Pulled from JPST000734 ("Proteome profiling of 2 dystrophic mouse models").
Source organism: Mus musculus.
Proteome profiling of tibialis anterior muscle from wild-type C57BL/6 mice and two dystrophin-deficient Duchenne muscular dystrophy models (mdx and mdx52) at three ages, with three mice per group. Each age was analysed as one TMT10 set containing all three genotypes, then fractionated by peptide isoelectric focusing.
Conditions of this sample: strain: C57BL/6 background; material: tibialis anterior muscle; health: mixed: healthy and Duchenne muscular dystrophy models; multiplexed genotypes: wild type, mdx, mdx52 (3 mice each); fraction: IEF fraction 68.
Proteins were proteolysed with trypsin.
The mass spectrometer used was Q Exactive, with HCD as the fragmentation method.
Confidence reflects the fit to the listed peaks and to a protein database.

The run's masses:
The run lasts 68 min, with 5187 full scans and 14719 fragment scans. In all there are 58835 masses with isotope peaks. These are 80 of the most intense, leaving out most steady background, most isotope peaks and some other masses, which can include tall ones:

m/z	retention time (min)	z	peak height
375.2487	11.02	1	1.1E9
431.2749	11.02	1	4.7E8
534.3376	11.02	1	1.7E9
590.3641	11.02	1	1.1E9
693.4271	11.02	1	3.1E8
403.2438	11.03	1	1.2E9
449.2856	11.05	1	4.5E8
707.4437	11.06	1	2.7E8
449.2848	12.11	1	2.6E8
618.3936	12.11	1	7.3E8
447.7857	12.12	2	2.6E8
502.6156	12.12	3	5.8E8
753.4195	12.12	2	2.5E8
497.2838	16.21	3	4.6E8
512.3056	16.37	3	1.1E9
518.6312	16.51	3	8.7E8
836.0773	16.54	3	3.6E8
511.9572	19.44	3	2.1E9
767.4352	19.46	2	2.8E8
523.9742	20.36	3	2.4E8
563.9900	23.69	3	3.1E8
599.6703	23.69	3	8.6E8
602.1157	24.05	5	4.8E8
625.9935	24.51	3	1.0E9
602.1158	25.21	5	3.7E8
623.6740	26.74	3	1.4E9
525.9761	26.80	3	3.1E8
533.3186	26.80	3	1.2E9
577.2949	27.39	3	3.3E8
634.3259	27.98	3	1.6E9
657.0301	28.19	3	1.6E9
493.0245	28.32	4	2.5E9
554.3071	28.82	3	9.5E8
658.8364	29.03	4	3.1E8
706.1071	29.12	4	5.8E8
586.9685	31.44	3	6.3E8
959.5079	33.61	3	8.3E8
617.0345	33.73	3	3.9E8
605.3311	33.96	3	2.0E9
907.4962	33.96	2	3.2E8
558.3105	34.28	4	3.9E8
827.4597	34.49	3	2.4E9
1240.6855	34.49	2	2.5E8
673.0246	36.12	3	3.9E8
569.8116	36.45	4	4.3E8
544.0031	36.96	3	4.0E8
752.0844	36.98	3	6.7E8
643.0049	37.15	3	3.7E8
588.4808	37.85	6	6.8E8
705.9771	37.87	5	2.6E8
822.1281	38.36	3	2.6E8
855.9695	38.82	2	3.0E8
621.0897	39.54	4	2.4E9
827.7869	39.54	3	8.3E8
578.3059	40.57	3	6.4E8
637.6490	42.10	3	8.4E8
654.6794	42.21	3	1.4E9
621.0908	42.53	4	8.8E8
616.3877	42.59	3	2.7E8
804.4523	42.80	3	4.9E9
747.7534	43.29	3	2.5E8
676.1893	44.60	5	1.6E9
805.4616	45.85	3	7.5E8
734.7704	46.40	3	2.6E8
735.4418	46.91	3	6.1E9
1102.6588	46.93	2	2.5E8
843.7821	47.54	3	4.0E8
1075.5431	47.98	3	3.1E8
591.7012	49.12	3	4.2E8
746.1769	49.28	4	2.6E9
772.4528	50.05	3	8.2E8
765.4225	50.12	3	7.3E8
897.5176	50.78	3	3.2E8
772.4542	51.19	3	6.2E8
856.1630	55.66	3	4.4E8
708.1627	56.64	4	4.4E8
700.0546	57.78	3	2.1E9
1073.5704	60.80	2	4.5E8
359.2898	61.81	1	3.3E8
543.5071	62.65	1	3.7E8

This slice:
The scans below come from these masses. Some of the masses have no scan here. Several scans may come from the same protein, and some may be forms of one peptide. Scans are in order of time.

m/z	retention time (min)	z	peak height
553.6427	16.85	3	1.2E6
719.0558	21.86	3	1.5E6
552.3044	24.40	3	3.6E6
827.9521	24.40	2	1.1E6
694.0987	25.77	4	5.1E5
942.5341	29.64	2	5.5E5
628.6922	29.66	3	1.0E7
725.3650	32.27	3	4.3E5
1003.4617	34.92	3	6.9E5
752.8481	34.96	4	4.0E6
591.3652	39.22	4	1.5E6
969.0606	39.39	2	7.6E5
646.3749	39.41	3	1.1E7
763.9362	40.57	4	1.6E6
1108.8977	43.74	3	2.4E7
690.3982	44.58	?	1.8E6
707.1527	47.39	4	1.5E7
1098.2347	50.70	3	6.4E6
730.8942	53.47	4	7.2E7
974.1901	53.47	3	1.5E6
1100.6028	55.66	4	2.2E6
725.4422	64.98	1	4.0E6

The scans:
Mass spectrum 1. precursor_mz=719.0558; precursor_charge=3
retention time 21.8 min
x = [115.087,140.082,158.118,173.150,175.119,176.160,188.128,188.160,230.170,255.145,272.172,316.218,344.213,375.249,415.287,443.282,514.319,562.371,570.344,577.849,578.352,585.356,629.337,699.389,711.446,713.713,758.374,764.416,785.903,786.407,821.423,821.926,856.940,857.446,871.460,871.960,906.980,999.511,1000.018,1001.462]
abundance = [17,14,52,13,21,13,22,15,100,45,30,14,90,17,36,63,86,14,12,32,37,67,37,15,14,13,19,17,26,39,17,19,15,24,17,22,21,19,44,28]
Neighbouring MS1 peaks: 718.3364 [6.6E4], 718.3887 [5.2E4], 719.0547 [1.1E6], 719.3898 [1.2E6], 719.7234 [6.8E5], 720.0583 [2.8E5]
Labelled peaks: 175.119 = y1 +R | 272.172 = y2 +P | 629.337 = y6 | 758.374 = y7 +E | 1001.462 = y9 +NE | 785.903 = y12++ +PK[+229.1629]D | 821.423 = y13++ +A | 856.940 = y14++ +A | 344.213 = b1 +[+229.1629]-N | 443.282 = b2 +V | 514.319 = b3 +A | 585.356 = b4 +A | 577.849 = b7++ +PK[+229.1629]D | 699.389 = b9++ +NE | 871.460 = b12++ +ESQ | 906.980 = b13++ +A | 255.145 = y2-NH3 | 316.218 = a1 | 415.287 = a2 | 570.344 = internal-PK[+229.1629]D | 230.170 = intact tag | 578.352 = b7++ iso1 | 786.407 = y12++ iso1 | 821.926 = y13++ iso1 | 857.446 = y14++ iso1 | 871.960 = b12++ iso1
Suggested sequence: [+229.1629]-NVAAPK[+229.1629]DNEESQAAPR
Chance of being right: 99%
Protein: Tudor domain-containing protein 3 (Tdrd3, Q91W18)

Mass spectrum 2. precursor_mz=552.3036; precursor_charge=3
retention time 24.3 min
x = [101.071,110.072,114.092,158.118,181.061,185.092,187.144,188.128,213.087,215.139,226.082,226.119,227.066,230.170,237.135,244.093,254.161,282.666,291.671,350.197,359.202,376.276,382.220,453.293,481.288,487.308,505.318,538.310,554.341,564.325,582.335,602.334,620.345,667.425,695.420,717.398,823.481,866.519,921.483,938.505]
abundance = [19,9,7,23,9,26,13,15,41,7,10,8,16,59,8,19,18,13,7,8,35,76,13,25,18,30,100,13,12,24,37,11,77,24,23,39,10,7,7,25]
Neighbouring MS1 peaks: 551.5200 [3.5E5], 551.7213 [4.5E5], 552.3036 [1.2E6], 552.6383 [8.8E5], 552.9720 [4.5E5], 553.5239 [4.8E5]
Labelled peaks: 376.276 = y1 +K[+229.1629] | 505.318 = y2 +E | 620.345 = y3 +D | 717.398 = y4 +P | 359.202 = y4++ | 254.161 = b2 +RP | 382.220 = b3 +Q | 481.288 = b4 +V | 582.335 = b5 +T | 291.671 = b5++ | 695.420 = b6 +L | 823.481 = b7 +Q | 938.505 = b8 +D | 487.308 = y2-H2O | 602.334 = y3-H2O | 350.197 = y4-H2O++ | 237.135 = b2-NH3 | 564.325 = b5-H2O | 282.666 = b5-H2O++ | 921.483 = b8-NH3 | 453.293 = a4 | 554.341 = a5 | 667.425 = a6 | 185.092 = internal-DP-CO | 187.144 = internal-TL-CO | 213.087 = internal-DP | 215.139 = internal-TL | 226.119 = internal-PQ | 244.093 = internal-QD | 101.071 = immonium Q | 230.170 = intact tag
Suggested sequence: RPQVTLQDPDEK[+229.1629]
Chance of being right: 99%
Protein: NADH-cytochrome b5 reductase 1 (Cyb5r1, Q9DB73)

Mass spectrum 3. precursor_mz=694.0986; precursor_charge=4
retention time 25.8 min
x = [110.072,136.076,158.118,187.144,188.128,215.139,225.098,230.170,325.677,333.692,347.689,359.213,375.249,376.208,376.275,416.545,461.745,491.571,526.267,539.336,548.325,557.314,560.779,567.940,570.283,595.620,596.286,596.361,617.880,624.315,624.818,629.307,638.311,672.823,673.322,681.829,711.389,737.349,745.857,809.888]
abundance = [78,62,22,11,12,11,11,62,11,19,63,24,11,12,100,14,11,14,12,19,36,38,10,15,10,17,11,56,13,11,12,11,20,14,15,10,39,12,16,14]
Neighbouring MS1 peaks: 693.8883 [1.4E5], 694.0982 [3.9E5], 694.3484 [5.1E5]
Labelled peaks: 376.275 = y1 +K[+229.1629] | 539.336 = y2 +Y | 596.361 = y3 +G | 711.389 = y4 +D | 359.213 = b1 +[+229.1629]-E | 557.314 = b3 +PT | 347.689 = b4++ +H | 461.745 = b6++ +VE | 526.267 = b7++ +E | 638.311 = b9++ +SH | 681.829 = b10++ +S | 745.857 = b11++ +Q | 809.888 = b12++ +Q | 560.779 = b8-H2O++ | 629.307 = b9-H2O++ | 672.823 = b10-H2O++ | 737.349 = b11-NH3++ | 187.144 = internal-TL-CO | 215.139 = internal-TL | 225.098 = internal-SH | 110.072 = immonium H | 136.076 = immonium Y | 230.170 = intact tag | 673.322 = b10-H2O++ iso1
Suggested sequence: [+229.1629]-EPTHVEESHSQQTTLEDGYK[+229.1629]
Chance of being right: 75%

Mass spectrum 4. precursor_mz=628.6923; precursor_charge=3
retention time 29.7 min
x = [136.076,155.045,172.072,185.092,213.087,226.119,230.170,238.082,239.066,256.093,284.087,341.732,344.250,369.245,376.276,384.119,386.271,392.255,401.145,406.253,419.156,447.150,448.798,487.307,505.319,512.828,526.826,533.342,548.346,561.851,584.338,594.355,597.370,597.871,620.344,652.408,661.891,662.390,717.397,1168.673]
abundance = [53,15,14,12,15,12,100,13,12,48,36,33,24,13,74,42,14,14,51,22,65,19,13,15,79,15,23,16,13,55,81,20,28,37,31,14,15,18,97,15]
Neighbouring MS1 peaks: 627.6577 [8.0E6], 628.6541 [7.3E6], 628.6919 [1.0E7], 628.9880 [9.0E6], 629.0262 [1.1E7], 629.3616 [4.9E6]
Compared with scan 2, this peptide measures about 229.17 Da heavier. Shared peaks include scan 2's y1, y2, y3 and y4. Moved by the same mass, divided by the ion's charge: scan 2's b5++ to 406.253.
Labelled peaks: 376.276 = y1 +K[+229.1629] | 505.319 = y2 +E | 620.344 = y3 +D | 717.397 = y4 +P | 386.271 = b1 +[+229.1629]-R | 406.253 = b5++ | 526.826 = b7++ +LQ | 584.338 = b8++ +D | 487.307 = y2-H2O | 594.355 = b3-NH3 | 230.170 = intact tag
Suggested sequence: [+229.1629]-RPQVTLQDPDEK[+229.1629]
Chance of being right: 99%
Protein: NADH-cytochrome b5 reductase 1 (Cyb5r1, Q9DB73)

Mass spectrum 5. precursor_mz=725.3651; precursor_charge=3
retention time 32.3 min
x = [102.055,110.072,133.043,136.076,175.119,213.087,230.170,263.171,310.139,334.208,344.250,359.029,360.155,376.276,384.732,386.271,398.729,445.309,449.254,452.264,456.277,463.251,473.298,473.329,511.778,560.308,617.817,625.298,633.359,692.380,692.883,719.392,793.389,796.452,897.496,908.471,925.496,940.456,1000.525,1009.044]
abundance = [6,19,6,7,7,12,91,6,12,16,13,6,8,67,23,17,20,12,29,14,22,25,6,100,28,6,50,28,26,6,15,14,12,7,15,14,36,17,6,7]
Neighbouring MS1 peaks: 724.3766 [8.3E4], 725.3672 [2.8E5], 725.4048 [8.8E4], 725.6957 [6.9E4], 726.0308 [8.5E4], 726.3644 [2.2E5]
Labelled peaks: 376.276 = y1 +K[+229.1629] | 473.329 = y2 +P | 633.359 = y3 +C[+57.0215] | 793.389 = y4 +C[+57.0215] | 940.456 = y5 +F | 625.298 = y8++ +PPD | 386.271 = b1 +[+229.1629]-R | 473.298 = b2 +S | 334.208 = b4++ +PP | 796.452 = b5 +E | 398.729 = b5++ | 925.496 = b6 +E | 463.251 = b6++ | 511.778 = b7++ +P | 560.308 = b8++ +P | 617.817 = b9++ +D | 456.277 = b2-NH3 | 908.471 = b6-NH3 | 445.309 = a2 | 897.496 = a6 | 213.087 = internal-PD | 310.139 = internal-PPD | 360.155 = internal-PDF | 102.055 = immonium E | 133.043 = immonium C(cam) | 230.170 = intact tag
Suggested sequence: [+229.1629]-RSPPEEPPDFC[+57.0215]C[+57.0215]PK[+229.1629]
Chance of being right: 99%
Protein: NF-kappa-B essential modulator (Ikbkg, O88522)

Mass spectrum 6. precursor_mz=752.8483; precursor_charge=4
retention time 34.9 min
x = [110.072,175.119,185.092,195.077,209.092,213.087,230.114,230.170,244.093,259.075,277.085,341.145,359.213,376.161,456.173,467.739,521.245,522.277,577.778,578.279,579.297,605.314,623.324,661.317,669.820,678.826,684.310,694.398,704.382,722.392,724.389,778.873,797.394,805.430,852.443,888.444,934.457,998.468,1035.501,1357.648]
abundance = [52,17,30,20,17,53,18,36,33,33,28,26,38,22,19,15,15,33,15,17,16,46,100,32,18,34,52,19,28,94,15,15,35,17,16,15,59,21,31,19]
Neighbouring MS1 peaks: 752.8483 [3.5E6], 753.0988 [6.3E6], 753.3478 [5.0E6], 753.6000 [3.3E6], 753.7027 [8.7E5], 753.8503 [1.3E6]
Labelled peaks: 175.119 = y1 +R | 521.245 = y3 +QW[+31.9898] | 684.310 = y4 +Y | 797.394 = y5 +I | 934.457 = y6 +H | 1035.501 = y7 +T | 678.826 = y10++ +PSH | 359.213 = b1 +[+229.1629]-E | 522.277 = b2 +Y | 623.324 = b3 +T | 722.392 = b4 +V | 998.468 = b6 +M[+15.9949]E | 376.161 = y2-NH3 | 577.778 = y8-H2O++ | 669.820 = y10-H2O++ | 605.314 = b3-H2O | 704.382 = b4-H2O | 805.430 = b5-CH4SO | 694.398 = a4 | 185.092 = internal-PS | 213.087 = internal-PD | 244.093 = internal-DQ | 259.075 = internal-M[+15.9949]E-H2O | 277.085 = internal-M[+15.9949]E | 341.145 = internal-PDQ | 456.173 = internal-PDQD | 110.072 = immonium H | 230.170 = intact tag | 578.279 = y8-H2O++ iso1
Suggested sequence: [+229.1629]-EYTVM[+15.9949]EPDQDGAAPSHTHIYQW[+31.9898]R
Chance of being right: 90%
Protein: Nidogen-1 (Nid1, P10493)

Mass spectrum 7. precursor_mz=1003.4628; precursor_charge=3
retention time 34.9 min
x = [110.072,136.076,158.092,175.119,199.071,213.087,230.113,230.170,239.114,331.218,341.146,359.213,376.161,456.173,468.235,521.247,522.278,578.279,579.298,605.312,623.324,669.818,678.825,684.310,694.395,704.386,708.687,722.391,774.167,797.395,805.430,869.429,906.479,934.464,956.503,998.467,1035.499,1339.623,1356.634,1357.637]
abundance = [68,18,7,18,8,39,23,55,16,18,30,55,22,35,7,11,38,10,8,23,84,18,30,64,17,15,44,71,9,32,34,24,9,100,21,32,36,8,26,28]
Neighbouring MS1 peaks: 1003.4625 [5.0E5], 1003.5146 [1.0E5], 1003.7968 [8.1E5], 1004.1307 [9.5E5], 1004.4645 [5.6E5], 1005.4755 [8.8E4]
The same neutral mass as scan 6, in a different charge state and at about the same time. Shared peaks include that scan's b4, b6, y1, y3, y4, y5, y7 and y10++.
Labelled peaks: 175.119 = y1 +R | 521.247 = y3 +QW[+31.9898] | 684.310 = y4 +Y | 797.395 = y5 +I | 1035.499 = y7 +TH | 1356.634 = y10 +PSH | 678.825 = y10++ | 359.213 = b1 +[+229.1629]-E | 522.278 = b2 +Y | 623.324 = b3 +T | 722.391 = b4 +V | 869.429 = b5 +M[+15.9949] | 998.467 = b6 +E | 158.092 = y1-NH3 | 376.161 = y2-NH3 | 1339.623 = y10-NH3 | 669.818 = y10-H2O++ | 605.312 = b3-H2O | 704.386 = b4-H2O | 805.430 = b5-CH4SO | 331.218 = a1 | 694.395 = a4 | 213.087 = internal-PD | 239.114 = internal-HT | 341.146 = internal-PDQ | 456.173 = internal-PDQD | 110.072 = immonium H | 136.076 = immonium Y | 230.170 = intact tag | 1357.637 = y10 iso1
Suggested sequence: [+229.1629]-EYTVM[+15.9949]EPDQDGAAPSHTHIYQW[+31.9898]R
Chance of being right: 90%
Protein: Nidogen-1 (Nid1, P10493)

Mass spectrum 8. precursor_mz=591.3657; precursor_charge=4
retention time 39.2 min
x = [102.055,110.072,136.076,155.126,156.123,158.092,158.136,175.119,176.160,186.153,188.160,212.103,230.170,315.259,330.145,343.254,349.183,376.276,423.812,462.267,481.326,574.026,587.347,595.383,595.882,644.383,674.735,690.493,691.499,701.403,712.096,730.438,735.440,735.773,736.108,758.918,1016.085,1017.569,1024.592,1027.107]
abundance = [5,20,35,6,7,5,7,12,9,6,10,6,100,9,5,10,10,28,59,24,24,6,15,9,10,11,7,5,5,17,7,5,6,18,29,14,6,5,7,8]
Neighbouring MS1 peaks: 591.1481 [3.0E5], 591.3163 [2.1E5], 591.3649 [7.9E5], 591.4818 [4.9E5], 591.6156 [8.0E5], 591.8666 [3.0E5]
Labelled peaks: 376.276 = y1 +K[+229.1629] | 423.812 = y3++ +LK[+229.1629] | 481.326 = y4++ +D | 595.383 = y6++ +ID | 343.254 = b1 +[+229.1629]-L | 644.383 = b4 +TAE | 701.403 = b5 +G | 587.347 = b7++ +K[+229.1629]D | 758.918 = b10++ +IDD | 315.259 = a1 | 102.055 = immonium E | 230.170 = intact tag | 595.882 = y6++ iso1
Suggested sequence: [+229.1629]-LTAEGK[+229.1629]DIDDLK[+229.1629]K[+229.1629]
Chance of being right: 99%
Protein: Leucine-rich single-pass membrane protein 1 (Lsmem1, Q3UQS2)

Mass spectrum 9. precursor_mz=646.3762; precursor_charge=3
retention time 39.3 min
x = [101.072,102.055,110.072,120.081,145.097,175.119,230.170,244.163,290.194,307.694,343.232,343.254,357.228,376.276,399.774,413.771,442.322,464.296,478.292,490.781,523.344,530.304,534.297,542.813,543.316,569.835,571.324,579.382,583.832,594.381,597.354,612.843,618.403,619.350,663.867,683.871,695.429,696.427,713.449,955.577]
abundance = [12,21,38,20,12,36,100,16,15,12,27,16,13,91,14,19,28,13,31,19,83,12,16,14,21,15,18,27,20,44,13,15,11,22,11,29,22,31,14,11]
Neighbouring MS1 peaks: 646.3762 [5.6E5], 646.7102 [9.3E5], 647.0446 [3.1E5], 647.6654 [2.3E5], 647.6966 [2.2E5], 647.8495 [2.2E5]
Labelled peaks: 376.276 = y1 +K[+229.1629] | 523.344 = y2 +F | 594.381 = y3 +A | 695.429 = y4 +T | 612.843 = y9++ | 307.694 = b3++ +[+229.1629]-REV | 713.449 = b4 +V | 357.228 = b4++ | 413.771 = b5++ +L | 955.577 = b6 +E | 478.292 = b6++ | 542.813 = b7++ +E | 571.324 = b8++ +G | 597.354 = b3-NH3 | 696.427 = b4-NH3 | 534.297 = b7-NH3++ | 102.055 = immonium E | 120.081 = immonium F | 230.170 = intact tag
Suggested sequence: [+229.1629]-REVVLEEGTTAFK[+229.1629]
Chance of being right: 99%
Protein: Platelet glycoprotein 4 (Cd36, Q08857)

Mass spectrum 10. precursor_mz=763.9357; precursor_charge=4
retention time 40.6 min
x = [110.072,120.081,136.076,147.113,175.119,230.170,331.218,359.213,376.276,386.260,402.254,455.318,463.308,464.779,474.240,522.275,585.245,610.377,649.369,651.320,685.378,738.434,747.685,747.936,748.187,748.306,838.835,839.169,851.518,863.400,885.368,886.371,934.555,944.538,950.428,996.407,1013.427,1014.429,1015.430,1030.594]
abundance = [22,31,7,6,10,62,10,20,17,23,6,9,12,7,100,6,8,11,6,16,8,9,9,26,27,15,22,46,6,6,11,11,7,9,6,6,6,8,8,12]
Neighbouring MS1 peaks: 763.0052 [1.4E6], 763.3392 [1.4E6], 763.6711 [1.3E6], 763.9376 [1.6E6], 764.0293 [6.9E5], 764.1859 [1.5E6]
Labelled peaks: 376.276 = y1 +K[+229.1629] | 463.308 = y2 +S | 610.377 = y3 +F | 738.434 = y4 +Q | 851.518 = y5 +I | 359.213 = b1 +[+229.1629]-E | 474.240 = b2 +D | 464.779 = b4++ +PK[+229.1629] | 685.378 = b8++ | 934.555 = y6-CH4SO | 331.218 = a1 | 747.685 = p-CH4SO++++ | 120.081 = immonium F | 230.170 = intact tag | 747.936 = p-CH4SO++++ iso1 | 748.187 = p-CH4SO++++ iso2
Suggested sequence: [+229.1629]-EDPK[+229.1629]PSQEVVK[+229.1629]EM[+15.9949]IQFSK[+229.1629] as its M+1 isotope
Chance of being right: 95%
Protein: Histone-lysine N-methyltransferase Smyd1 (Smyd1, P97443)

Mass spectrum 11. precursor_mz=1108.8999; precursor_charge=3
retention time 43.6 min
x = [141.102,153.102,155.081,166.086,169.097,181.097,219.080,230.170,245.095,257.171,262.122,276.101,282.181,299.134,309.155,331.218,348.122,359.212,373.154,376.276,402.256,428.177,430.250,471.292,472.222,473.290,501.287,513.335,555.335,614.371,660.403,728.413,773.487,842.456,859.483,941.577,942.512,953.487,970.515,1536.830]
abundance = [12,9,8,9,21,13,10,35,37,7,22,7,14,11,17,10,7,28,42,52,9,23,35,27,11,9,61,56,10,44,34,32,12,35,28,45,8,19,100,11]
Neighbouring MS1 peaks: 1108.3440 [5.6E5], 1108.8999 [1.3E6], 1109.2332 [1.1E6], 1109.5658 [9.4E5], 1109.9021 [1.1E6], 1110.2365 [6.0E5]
Labelled peaks: 376.276 = y1 +K[+229.1629] | 513.335 = y2 +H | 257.171 = y2++ | 660.403 = y3 +F | 773.487 = y4 +L | 941.577 = y6 +PA | 471.292 = y6++ | 555.335 = y8++ +PA | 1536.830 = y12 | 359.212 = b1 +[+229.1629]-E | 430.250 = b2 +A | 501.287 = b3 +A | 614.371 = b4 +L | 728.413 = b5 +N | 842.456 = b6 +N | 970.515 = b7 +Q | 953.487 = b7-NH3 | 331.218 = a1 | 402.256 = a2 | 473.290 = a3 | 141.102 = internal-PA-CO | 169.097 = internal-PA | 219.080 = internal-M[+15.9949]A | 245.095 = internal-PM[+15.9949] | 276.101 = internal-M[+15.9949]Q | 282.181 = internal-PAL | 299.134 = internal-PSN | 348.122 = internal-M[+15.9949]AE | 373.154 = internal-QPM[+15.9949] | 428.177 = internal-EPSN | 472.222 = internal-PM[+15.9949]QV | 230.170 = intact tag
Suggested sequence: [+229.1629]-EAALNNQPM[+15.9949]QVM[+15.9949]AEPSNEPAPALFHK[+229.1629]
Chance of being right: 99%
Protein: Histone-lysine N-methyltransferase Smyd1 (Smyd1, P97443)

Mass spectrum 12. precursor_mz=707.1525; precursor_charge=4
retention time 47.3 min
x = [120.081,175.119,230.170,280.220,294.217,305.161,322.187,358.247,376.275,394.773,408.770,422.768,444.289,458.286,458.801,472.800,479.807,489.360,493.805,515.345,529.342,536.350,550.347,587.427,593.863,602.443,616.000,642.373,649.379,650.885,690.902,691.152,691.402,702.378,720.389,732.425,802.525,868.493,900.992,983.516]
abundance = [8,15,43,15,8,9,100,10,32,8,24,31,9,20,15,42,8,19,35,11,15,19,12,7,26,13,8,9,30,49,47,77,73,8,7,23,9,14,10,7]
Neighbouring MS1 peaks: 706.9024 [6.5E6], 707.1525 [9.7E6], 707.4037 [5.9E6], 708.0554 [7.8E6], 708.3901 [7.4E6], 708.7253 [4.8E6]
Labelled peaks: 376.275 = y1 +K[+229.1629] | 489.360 = y2 +I | 602.443 = y3 +I | 802.525 = y5 +AE | 732.425 = y10++ | 587.427 = b1 +[+229.1629]-K[+229.1629] | 294.217 = b1++ | 358.247 = b2++ +Q | 422.768 = b3++ +E | 458.286 = b4++ +A | 493.805 = b5++ +A | 550.347 = b6++ +I | 642.373 = y9-NH3++ | 690.902 = p-CH4SO++++ | 230.170 = intact tag | 691.152 = p-CH4SO++++ iso1 | 691.402 = p-CH4SO++++ iso2
Suggested sequence: [+229.1629]-K[+229.1629]QEAAIM[+15.9949]DYNRDIAEIIK[+229.1629] as its M+1 isotope
Chance of being right: 99%
Protein: Laminin subunit gamma-1 (Lamc1, P02468)

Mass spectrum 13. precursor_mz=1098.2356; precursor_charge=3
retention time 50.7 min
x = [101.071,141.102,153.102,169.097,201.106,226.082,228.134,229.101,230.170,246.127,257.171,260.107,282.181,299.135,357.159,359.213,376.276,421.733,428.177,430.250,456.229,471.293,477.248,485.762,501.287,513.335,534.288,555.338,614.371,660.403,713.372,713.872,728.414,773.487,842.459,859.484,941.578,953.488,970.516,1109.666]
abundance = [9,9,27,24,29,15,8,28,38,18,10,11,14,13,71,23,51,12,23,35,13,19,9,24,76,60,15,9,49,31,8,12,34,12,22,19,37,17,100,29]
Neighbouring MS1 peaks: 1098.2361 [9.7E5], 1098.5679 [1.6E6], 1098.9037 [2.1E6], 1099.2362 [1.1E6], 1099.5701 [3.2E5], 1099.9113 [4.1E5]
Relative to scan 11, this peptide measures about 31.99 Da lighter. Recurring here: that scan's y1, y2, y2++, y3, y4, y6, y6++ and y8++.
Labelled peaks: 376.276 = y1 +K[+229.1629] | 513.335 = y2 +H | 257.171 = y2++ | 660.403 = y3 +F | 773.487 = y4 +L | 941.578 = y6 +PA | 471.293 = y6++ | 1109.666 = y8 +PA | 555.338 = y8++ | 359.213 = b1 +[+229.1629]-E | 430.250 = b2 +A | 501.287 = b3 +A | 614.371 = b4 +L | 728.414 = b5 +N | 842.459 = b6 +N | 970.516 = b7 +Q | 953.488 = b7-NH3 | 141.102 = internal-PA-CO | 169.097 = internal-PA | 201.106 = internal-PM-CO | 228.134 = internal-LN | 229.101 = internal-PM | 260.107 = internal-MQ | 282.181 = internal-PAL | 299.135 = internal-PSN | 357.159 = internal-QPM | 428.177 = internal-EPSN | 456.229 = internal-PMQV | 101.071 = immonium Q | 230.170 = intact tag
Suggested sequence: [+229.1629]-EAALNNQPMQVMAEPSNEPAPALFHK[+229.1629]
Chance of being right: 99%
Protein: Histone-lysine N-methyltransferase Smyd1 (Smyd1, P97443)

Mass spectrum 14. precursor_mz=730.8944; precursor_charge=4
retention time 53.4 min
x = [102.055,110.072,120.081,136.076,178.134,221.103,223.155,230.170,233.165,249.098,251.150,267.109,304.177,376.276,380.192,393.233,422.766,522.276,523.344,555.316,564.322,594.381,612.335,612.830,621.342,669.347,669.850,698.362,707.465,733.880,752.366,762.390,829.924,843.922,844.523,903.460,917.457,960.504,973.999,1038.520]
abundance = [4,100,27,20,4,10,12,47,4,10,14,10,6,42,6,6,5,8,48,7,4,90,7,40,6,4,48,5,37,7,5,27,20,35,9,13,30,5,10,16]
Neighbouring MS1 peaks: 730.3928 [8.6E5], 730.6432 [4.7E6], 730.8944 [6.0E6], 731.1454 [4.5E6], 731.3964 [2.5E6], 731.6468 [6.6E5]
Labelled peaks: 376.276 = y1 +K[+229.1629] | 523.344 = y2 +F | 594.381 = y3 +A | 707.465 = y4 +L | 844.523 = y5 +H | 422.766 = y5++ | 393.233 = b1 +[+229.1629]-Y | 522.276 = b2 +E | 752.366 = b4 +TE | 555.316 = b5++ +K[+229.1629] | 612.335 = b6++ +N | 669.850 = b7++ +N[+0.9840] | 698.362 = b8++ +G | 733.880 = b9++ +A | 762.390 = b10++ +G | 843.922 = b11++ +Y | 917.457 = b12++ +F | 973.999 = b13++ +L | 1038.520 = b14++ +E | 223.155 = internal-HL-CO | 249.098 = internal-EH-H2O | 251.150 = internal-HL | 267.109 = internal-EH | 380.192 = internal-LEH | 102.055 = immonium E | 110.072 = immonium H | 120.081 = immonium F | 136.076 = immonium Y | 230.170 = intact tag
Suggested sequence: [+229.1629]-YETEK[+229.1629]NN[+0.9840]GAGYFLEHLAFK[+229.1629] as its M+1 isotope
Chance of being right: 65%
Not ruled out: [+229.1629]-YETEK[+229.1629]N[+0.9840]NGAGYFLEHLAFK[+229.1629] as its M+1 isotope (20%)
Protein: Cytochrome b-c1 complex subunit 1, mitochondrial (Uqcrc1, Q9CZ13)

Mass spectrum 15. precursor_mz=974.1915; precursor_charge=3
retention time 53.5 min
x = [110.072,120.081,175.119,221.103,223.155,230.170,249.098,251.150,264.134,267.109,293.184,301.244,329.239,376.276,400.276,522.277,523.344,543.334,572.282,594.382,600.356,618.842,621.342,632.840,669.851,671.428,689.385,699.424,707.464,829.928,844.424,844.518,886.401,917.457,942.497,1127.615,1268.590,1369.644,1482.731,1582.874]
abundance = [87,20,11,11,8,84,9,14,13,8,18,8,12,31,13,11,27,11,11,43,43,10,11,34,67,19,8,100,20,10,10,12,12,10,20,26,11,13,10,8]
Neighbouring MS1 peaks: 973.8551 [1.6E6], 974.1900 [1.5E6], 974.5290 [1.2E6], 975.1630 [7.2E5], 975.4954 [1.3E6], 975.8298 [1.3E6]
Labelled peaks: 376.276 = y1 +K[+229.1629] | 523.344 = y2 +F | 594.382 = y3 +A | 707.464 = y4 +L | 844.518 = y5 +H | 522.277 = b2 +[+229.1629]-YE | 669.851 = b7++ | 917.457 = b12++ | 110.072 = immonium H | 120.081 = immonium F | 230.170 = intact tag
Suggested sequence: [+229.1629]-YETEK[+229.1629]NN[+0.9840]GAGYFLEHLAFK[+229.1629] as its M+1 isotope
Chance of being right: 85%
Protein: Cytochrome b-c1 complex subunit 1, mitochondrial (Uqcrc1, Q9CZ13)

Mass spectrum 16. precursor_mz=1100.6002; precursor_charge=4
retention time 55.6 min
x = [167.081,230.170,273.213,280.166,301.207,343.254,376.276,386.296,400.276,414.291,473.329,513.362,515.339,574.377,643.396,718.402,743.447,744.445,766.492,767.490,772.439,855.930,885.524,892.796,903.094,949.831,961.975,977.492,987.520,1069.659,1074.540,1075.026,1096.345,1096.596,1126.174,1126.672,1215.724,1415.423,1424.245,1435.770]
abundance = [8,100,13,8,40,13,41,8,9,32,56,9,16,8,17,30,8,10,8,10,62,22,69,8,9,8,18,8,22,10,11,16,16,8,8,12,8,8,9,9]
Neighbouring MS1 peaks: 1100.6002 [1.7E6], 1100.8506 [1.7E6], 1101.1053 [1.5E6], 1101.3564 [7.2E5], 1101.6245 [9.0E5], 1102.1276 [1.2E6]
Labelled peaks: 376.276 = y1 +K[+229.1629] | 473.329 = y2 +P | 574.377 = y3 +T | 977.492 = y7 | 718.402 = y9++ +K[+229.1629]T | 855.930 = y11++ +C[+57.0215]D | 961.975 = y13++ +PN[+0.9840] | 892.796 = y19+++ | 301.207 = b1 +[+229.1629]-A | 414.291 = b2 +I | 515.339 = b3 +T | 643.396 = b4 +Q | 772.439 = b5 +E | 885.524 = b6 +L | 1126.174 = b18++ | 273.213 = a1 | 386.296 = a2 | 744.445 = a5 | 230.170 = intact tag | 1126.672 = b18++ iso1
Suggested sequence: [+229.1629]-AITQELPSLLGSIGLGK[+229.1629]NPGAPN[+0.9840]C[+57.0215]DK[+229.1629]TGC[+57.0215]GETPK[+229.1629] as its M+1 isotope
Chance of being right: 90%
Protein: Sarcalumenin (Srl, Q7TQ48)

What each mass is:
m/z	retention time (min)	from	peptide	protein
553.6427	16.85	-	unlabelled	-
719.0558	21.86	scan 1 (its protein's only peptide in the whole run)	[+229.1629]-NVAAPK[+229.1629]DNEESQAAPR	Tdrd3 (rests on one peptide)
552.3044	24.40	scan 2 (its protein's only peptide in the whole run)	RPQVTLQDPDEK[+229.1629]	Cyb5r1 (rests on one peptide)
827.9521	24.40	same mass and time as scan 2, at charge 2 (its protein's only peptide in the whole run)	RPQVTLQDPDEK[+229.1629]	Cyb5r1 (rests on one peptide)
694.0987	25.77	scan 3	[+229.1629]-EPTHVEESHSQQTTLEDGYK[+229.1629] (uncertain)	-
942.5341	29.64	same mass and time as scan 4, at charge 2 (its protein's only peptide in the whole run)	[+229.1629]-RPQVTLQDPDEK[+229.1629]	Cyb5r1 (rests on one peptide)
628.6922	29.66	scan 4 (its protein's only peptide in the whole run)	[+229.1629]-RPQVTLQDPDEK[+229.1629]	Cyb5r1 (rests on one peptide)
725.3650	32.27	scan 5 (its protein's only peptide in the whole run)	[+229.1629]-RSPPEEPPDFC[+57.0215]C[+57.0215]PK[+229.1629]	Ikbkg (rests on one peptide)
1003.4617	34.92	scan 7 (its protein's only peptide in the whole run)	[+229.1629]-EYTVM[+15.9949]EPDQDGAAPSHTHIYQW[+31.9898]R	Nid1 (rests on one peptide)
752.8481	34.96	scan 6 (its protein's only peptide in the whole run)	[+229.1629]-EYTVM[+15.9949]EPDQDGAAPSHTHIYQW[+31.9898]R	Nid1 (rests on one peptide)
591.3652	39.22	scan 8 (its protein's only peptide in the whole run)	[+229.1629]-LTAEGK[+229.1629]DIDDLK[+229.1629]K[+229.1629]	Lsmem1 (rests on one peptide)
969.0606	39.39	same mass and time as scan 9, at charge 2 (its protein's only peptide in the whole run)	[+229.1629]-REVVLEEGTTAFK[+229.1629]	Cd36 (rests on one peptide)
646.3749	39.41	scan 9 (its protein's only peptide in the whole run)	[+229.1629]-REVVLEEGTTAFK[+229.1629]	Cd36 (rests on one peptide)
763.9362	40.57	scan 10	[+229.1629]-EDPK[+229.1629]PSQEVVK[+229.1629]EM[+15.9949]IQFSK[+229.1629] as its M+1 isotope	Smyd1
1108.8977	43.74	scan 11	[+229.1629]-EAALNNQPM[+15.9949]QVM[+15.9949]AEPSNEPAPALFHK[+229.1629]	Smyd1
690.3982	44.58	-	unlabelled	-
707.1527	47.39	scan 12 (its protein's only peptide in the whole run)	[+229.1629]-K[+229.1629]QEAAIM[+15.9949]DYNRDIAEIIK[+229.1629] as its M+1 isotope	Lamc1 (rests on one peptide)
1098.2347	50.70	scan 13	[+229.1629]-EAALNNQPMQVMAEPSNEPAPALFHK[+229.1629]	Smyd1
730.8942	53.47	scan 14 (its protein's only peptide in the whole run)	[+229.1629]-YETEK[+229.1629]NN[+0.9840]GAGYFLEHLAFK[+229.1629] as its M+1 isotope (uncertain)	Uqcrc1 (rests on one peptide)
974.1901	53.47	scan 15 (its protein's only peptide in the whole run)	[+229.1629]-YETEK[+229.1629]NN[+0.9840]GAGYFLEHLAFK[+229.1629] as its M+1 isotope	Uqcrc1 (rests on one peptide)
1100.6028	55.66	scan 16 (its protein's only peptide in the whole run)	[+229.1629]-AITQELPSLLGSIGLGK[+229.1629]NPGAPN[+0.9840]C[+57.0215]DK[+229.1629]TGC[+57.0215]GETPK[+229.1629] as its M+1 isotope	Srl (rests on one peptide)
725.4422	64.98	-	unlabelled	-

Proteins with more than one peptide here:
- Scans 10, 11 and 13: 2 peptides of Histone-lysine N-methyltransferase Smyd1 (Smyd1, P97443). These scans cover residues 293-310 and 463-488 of its 490 residues.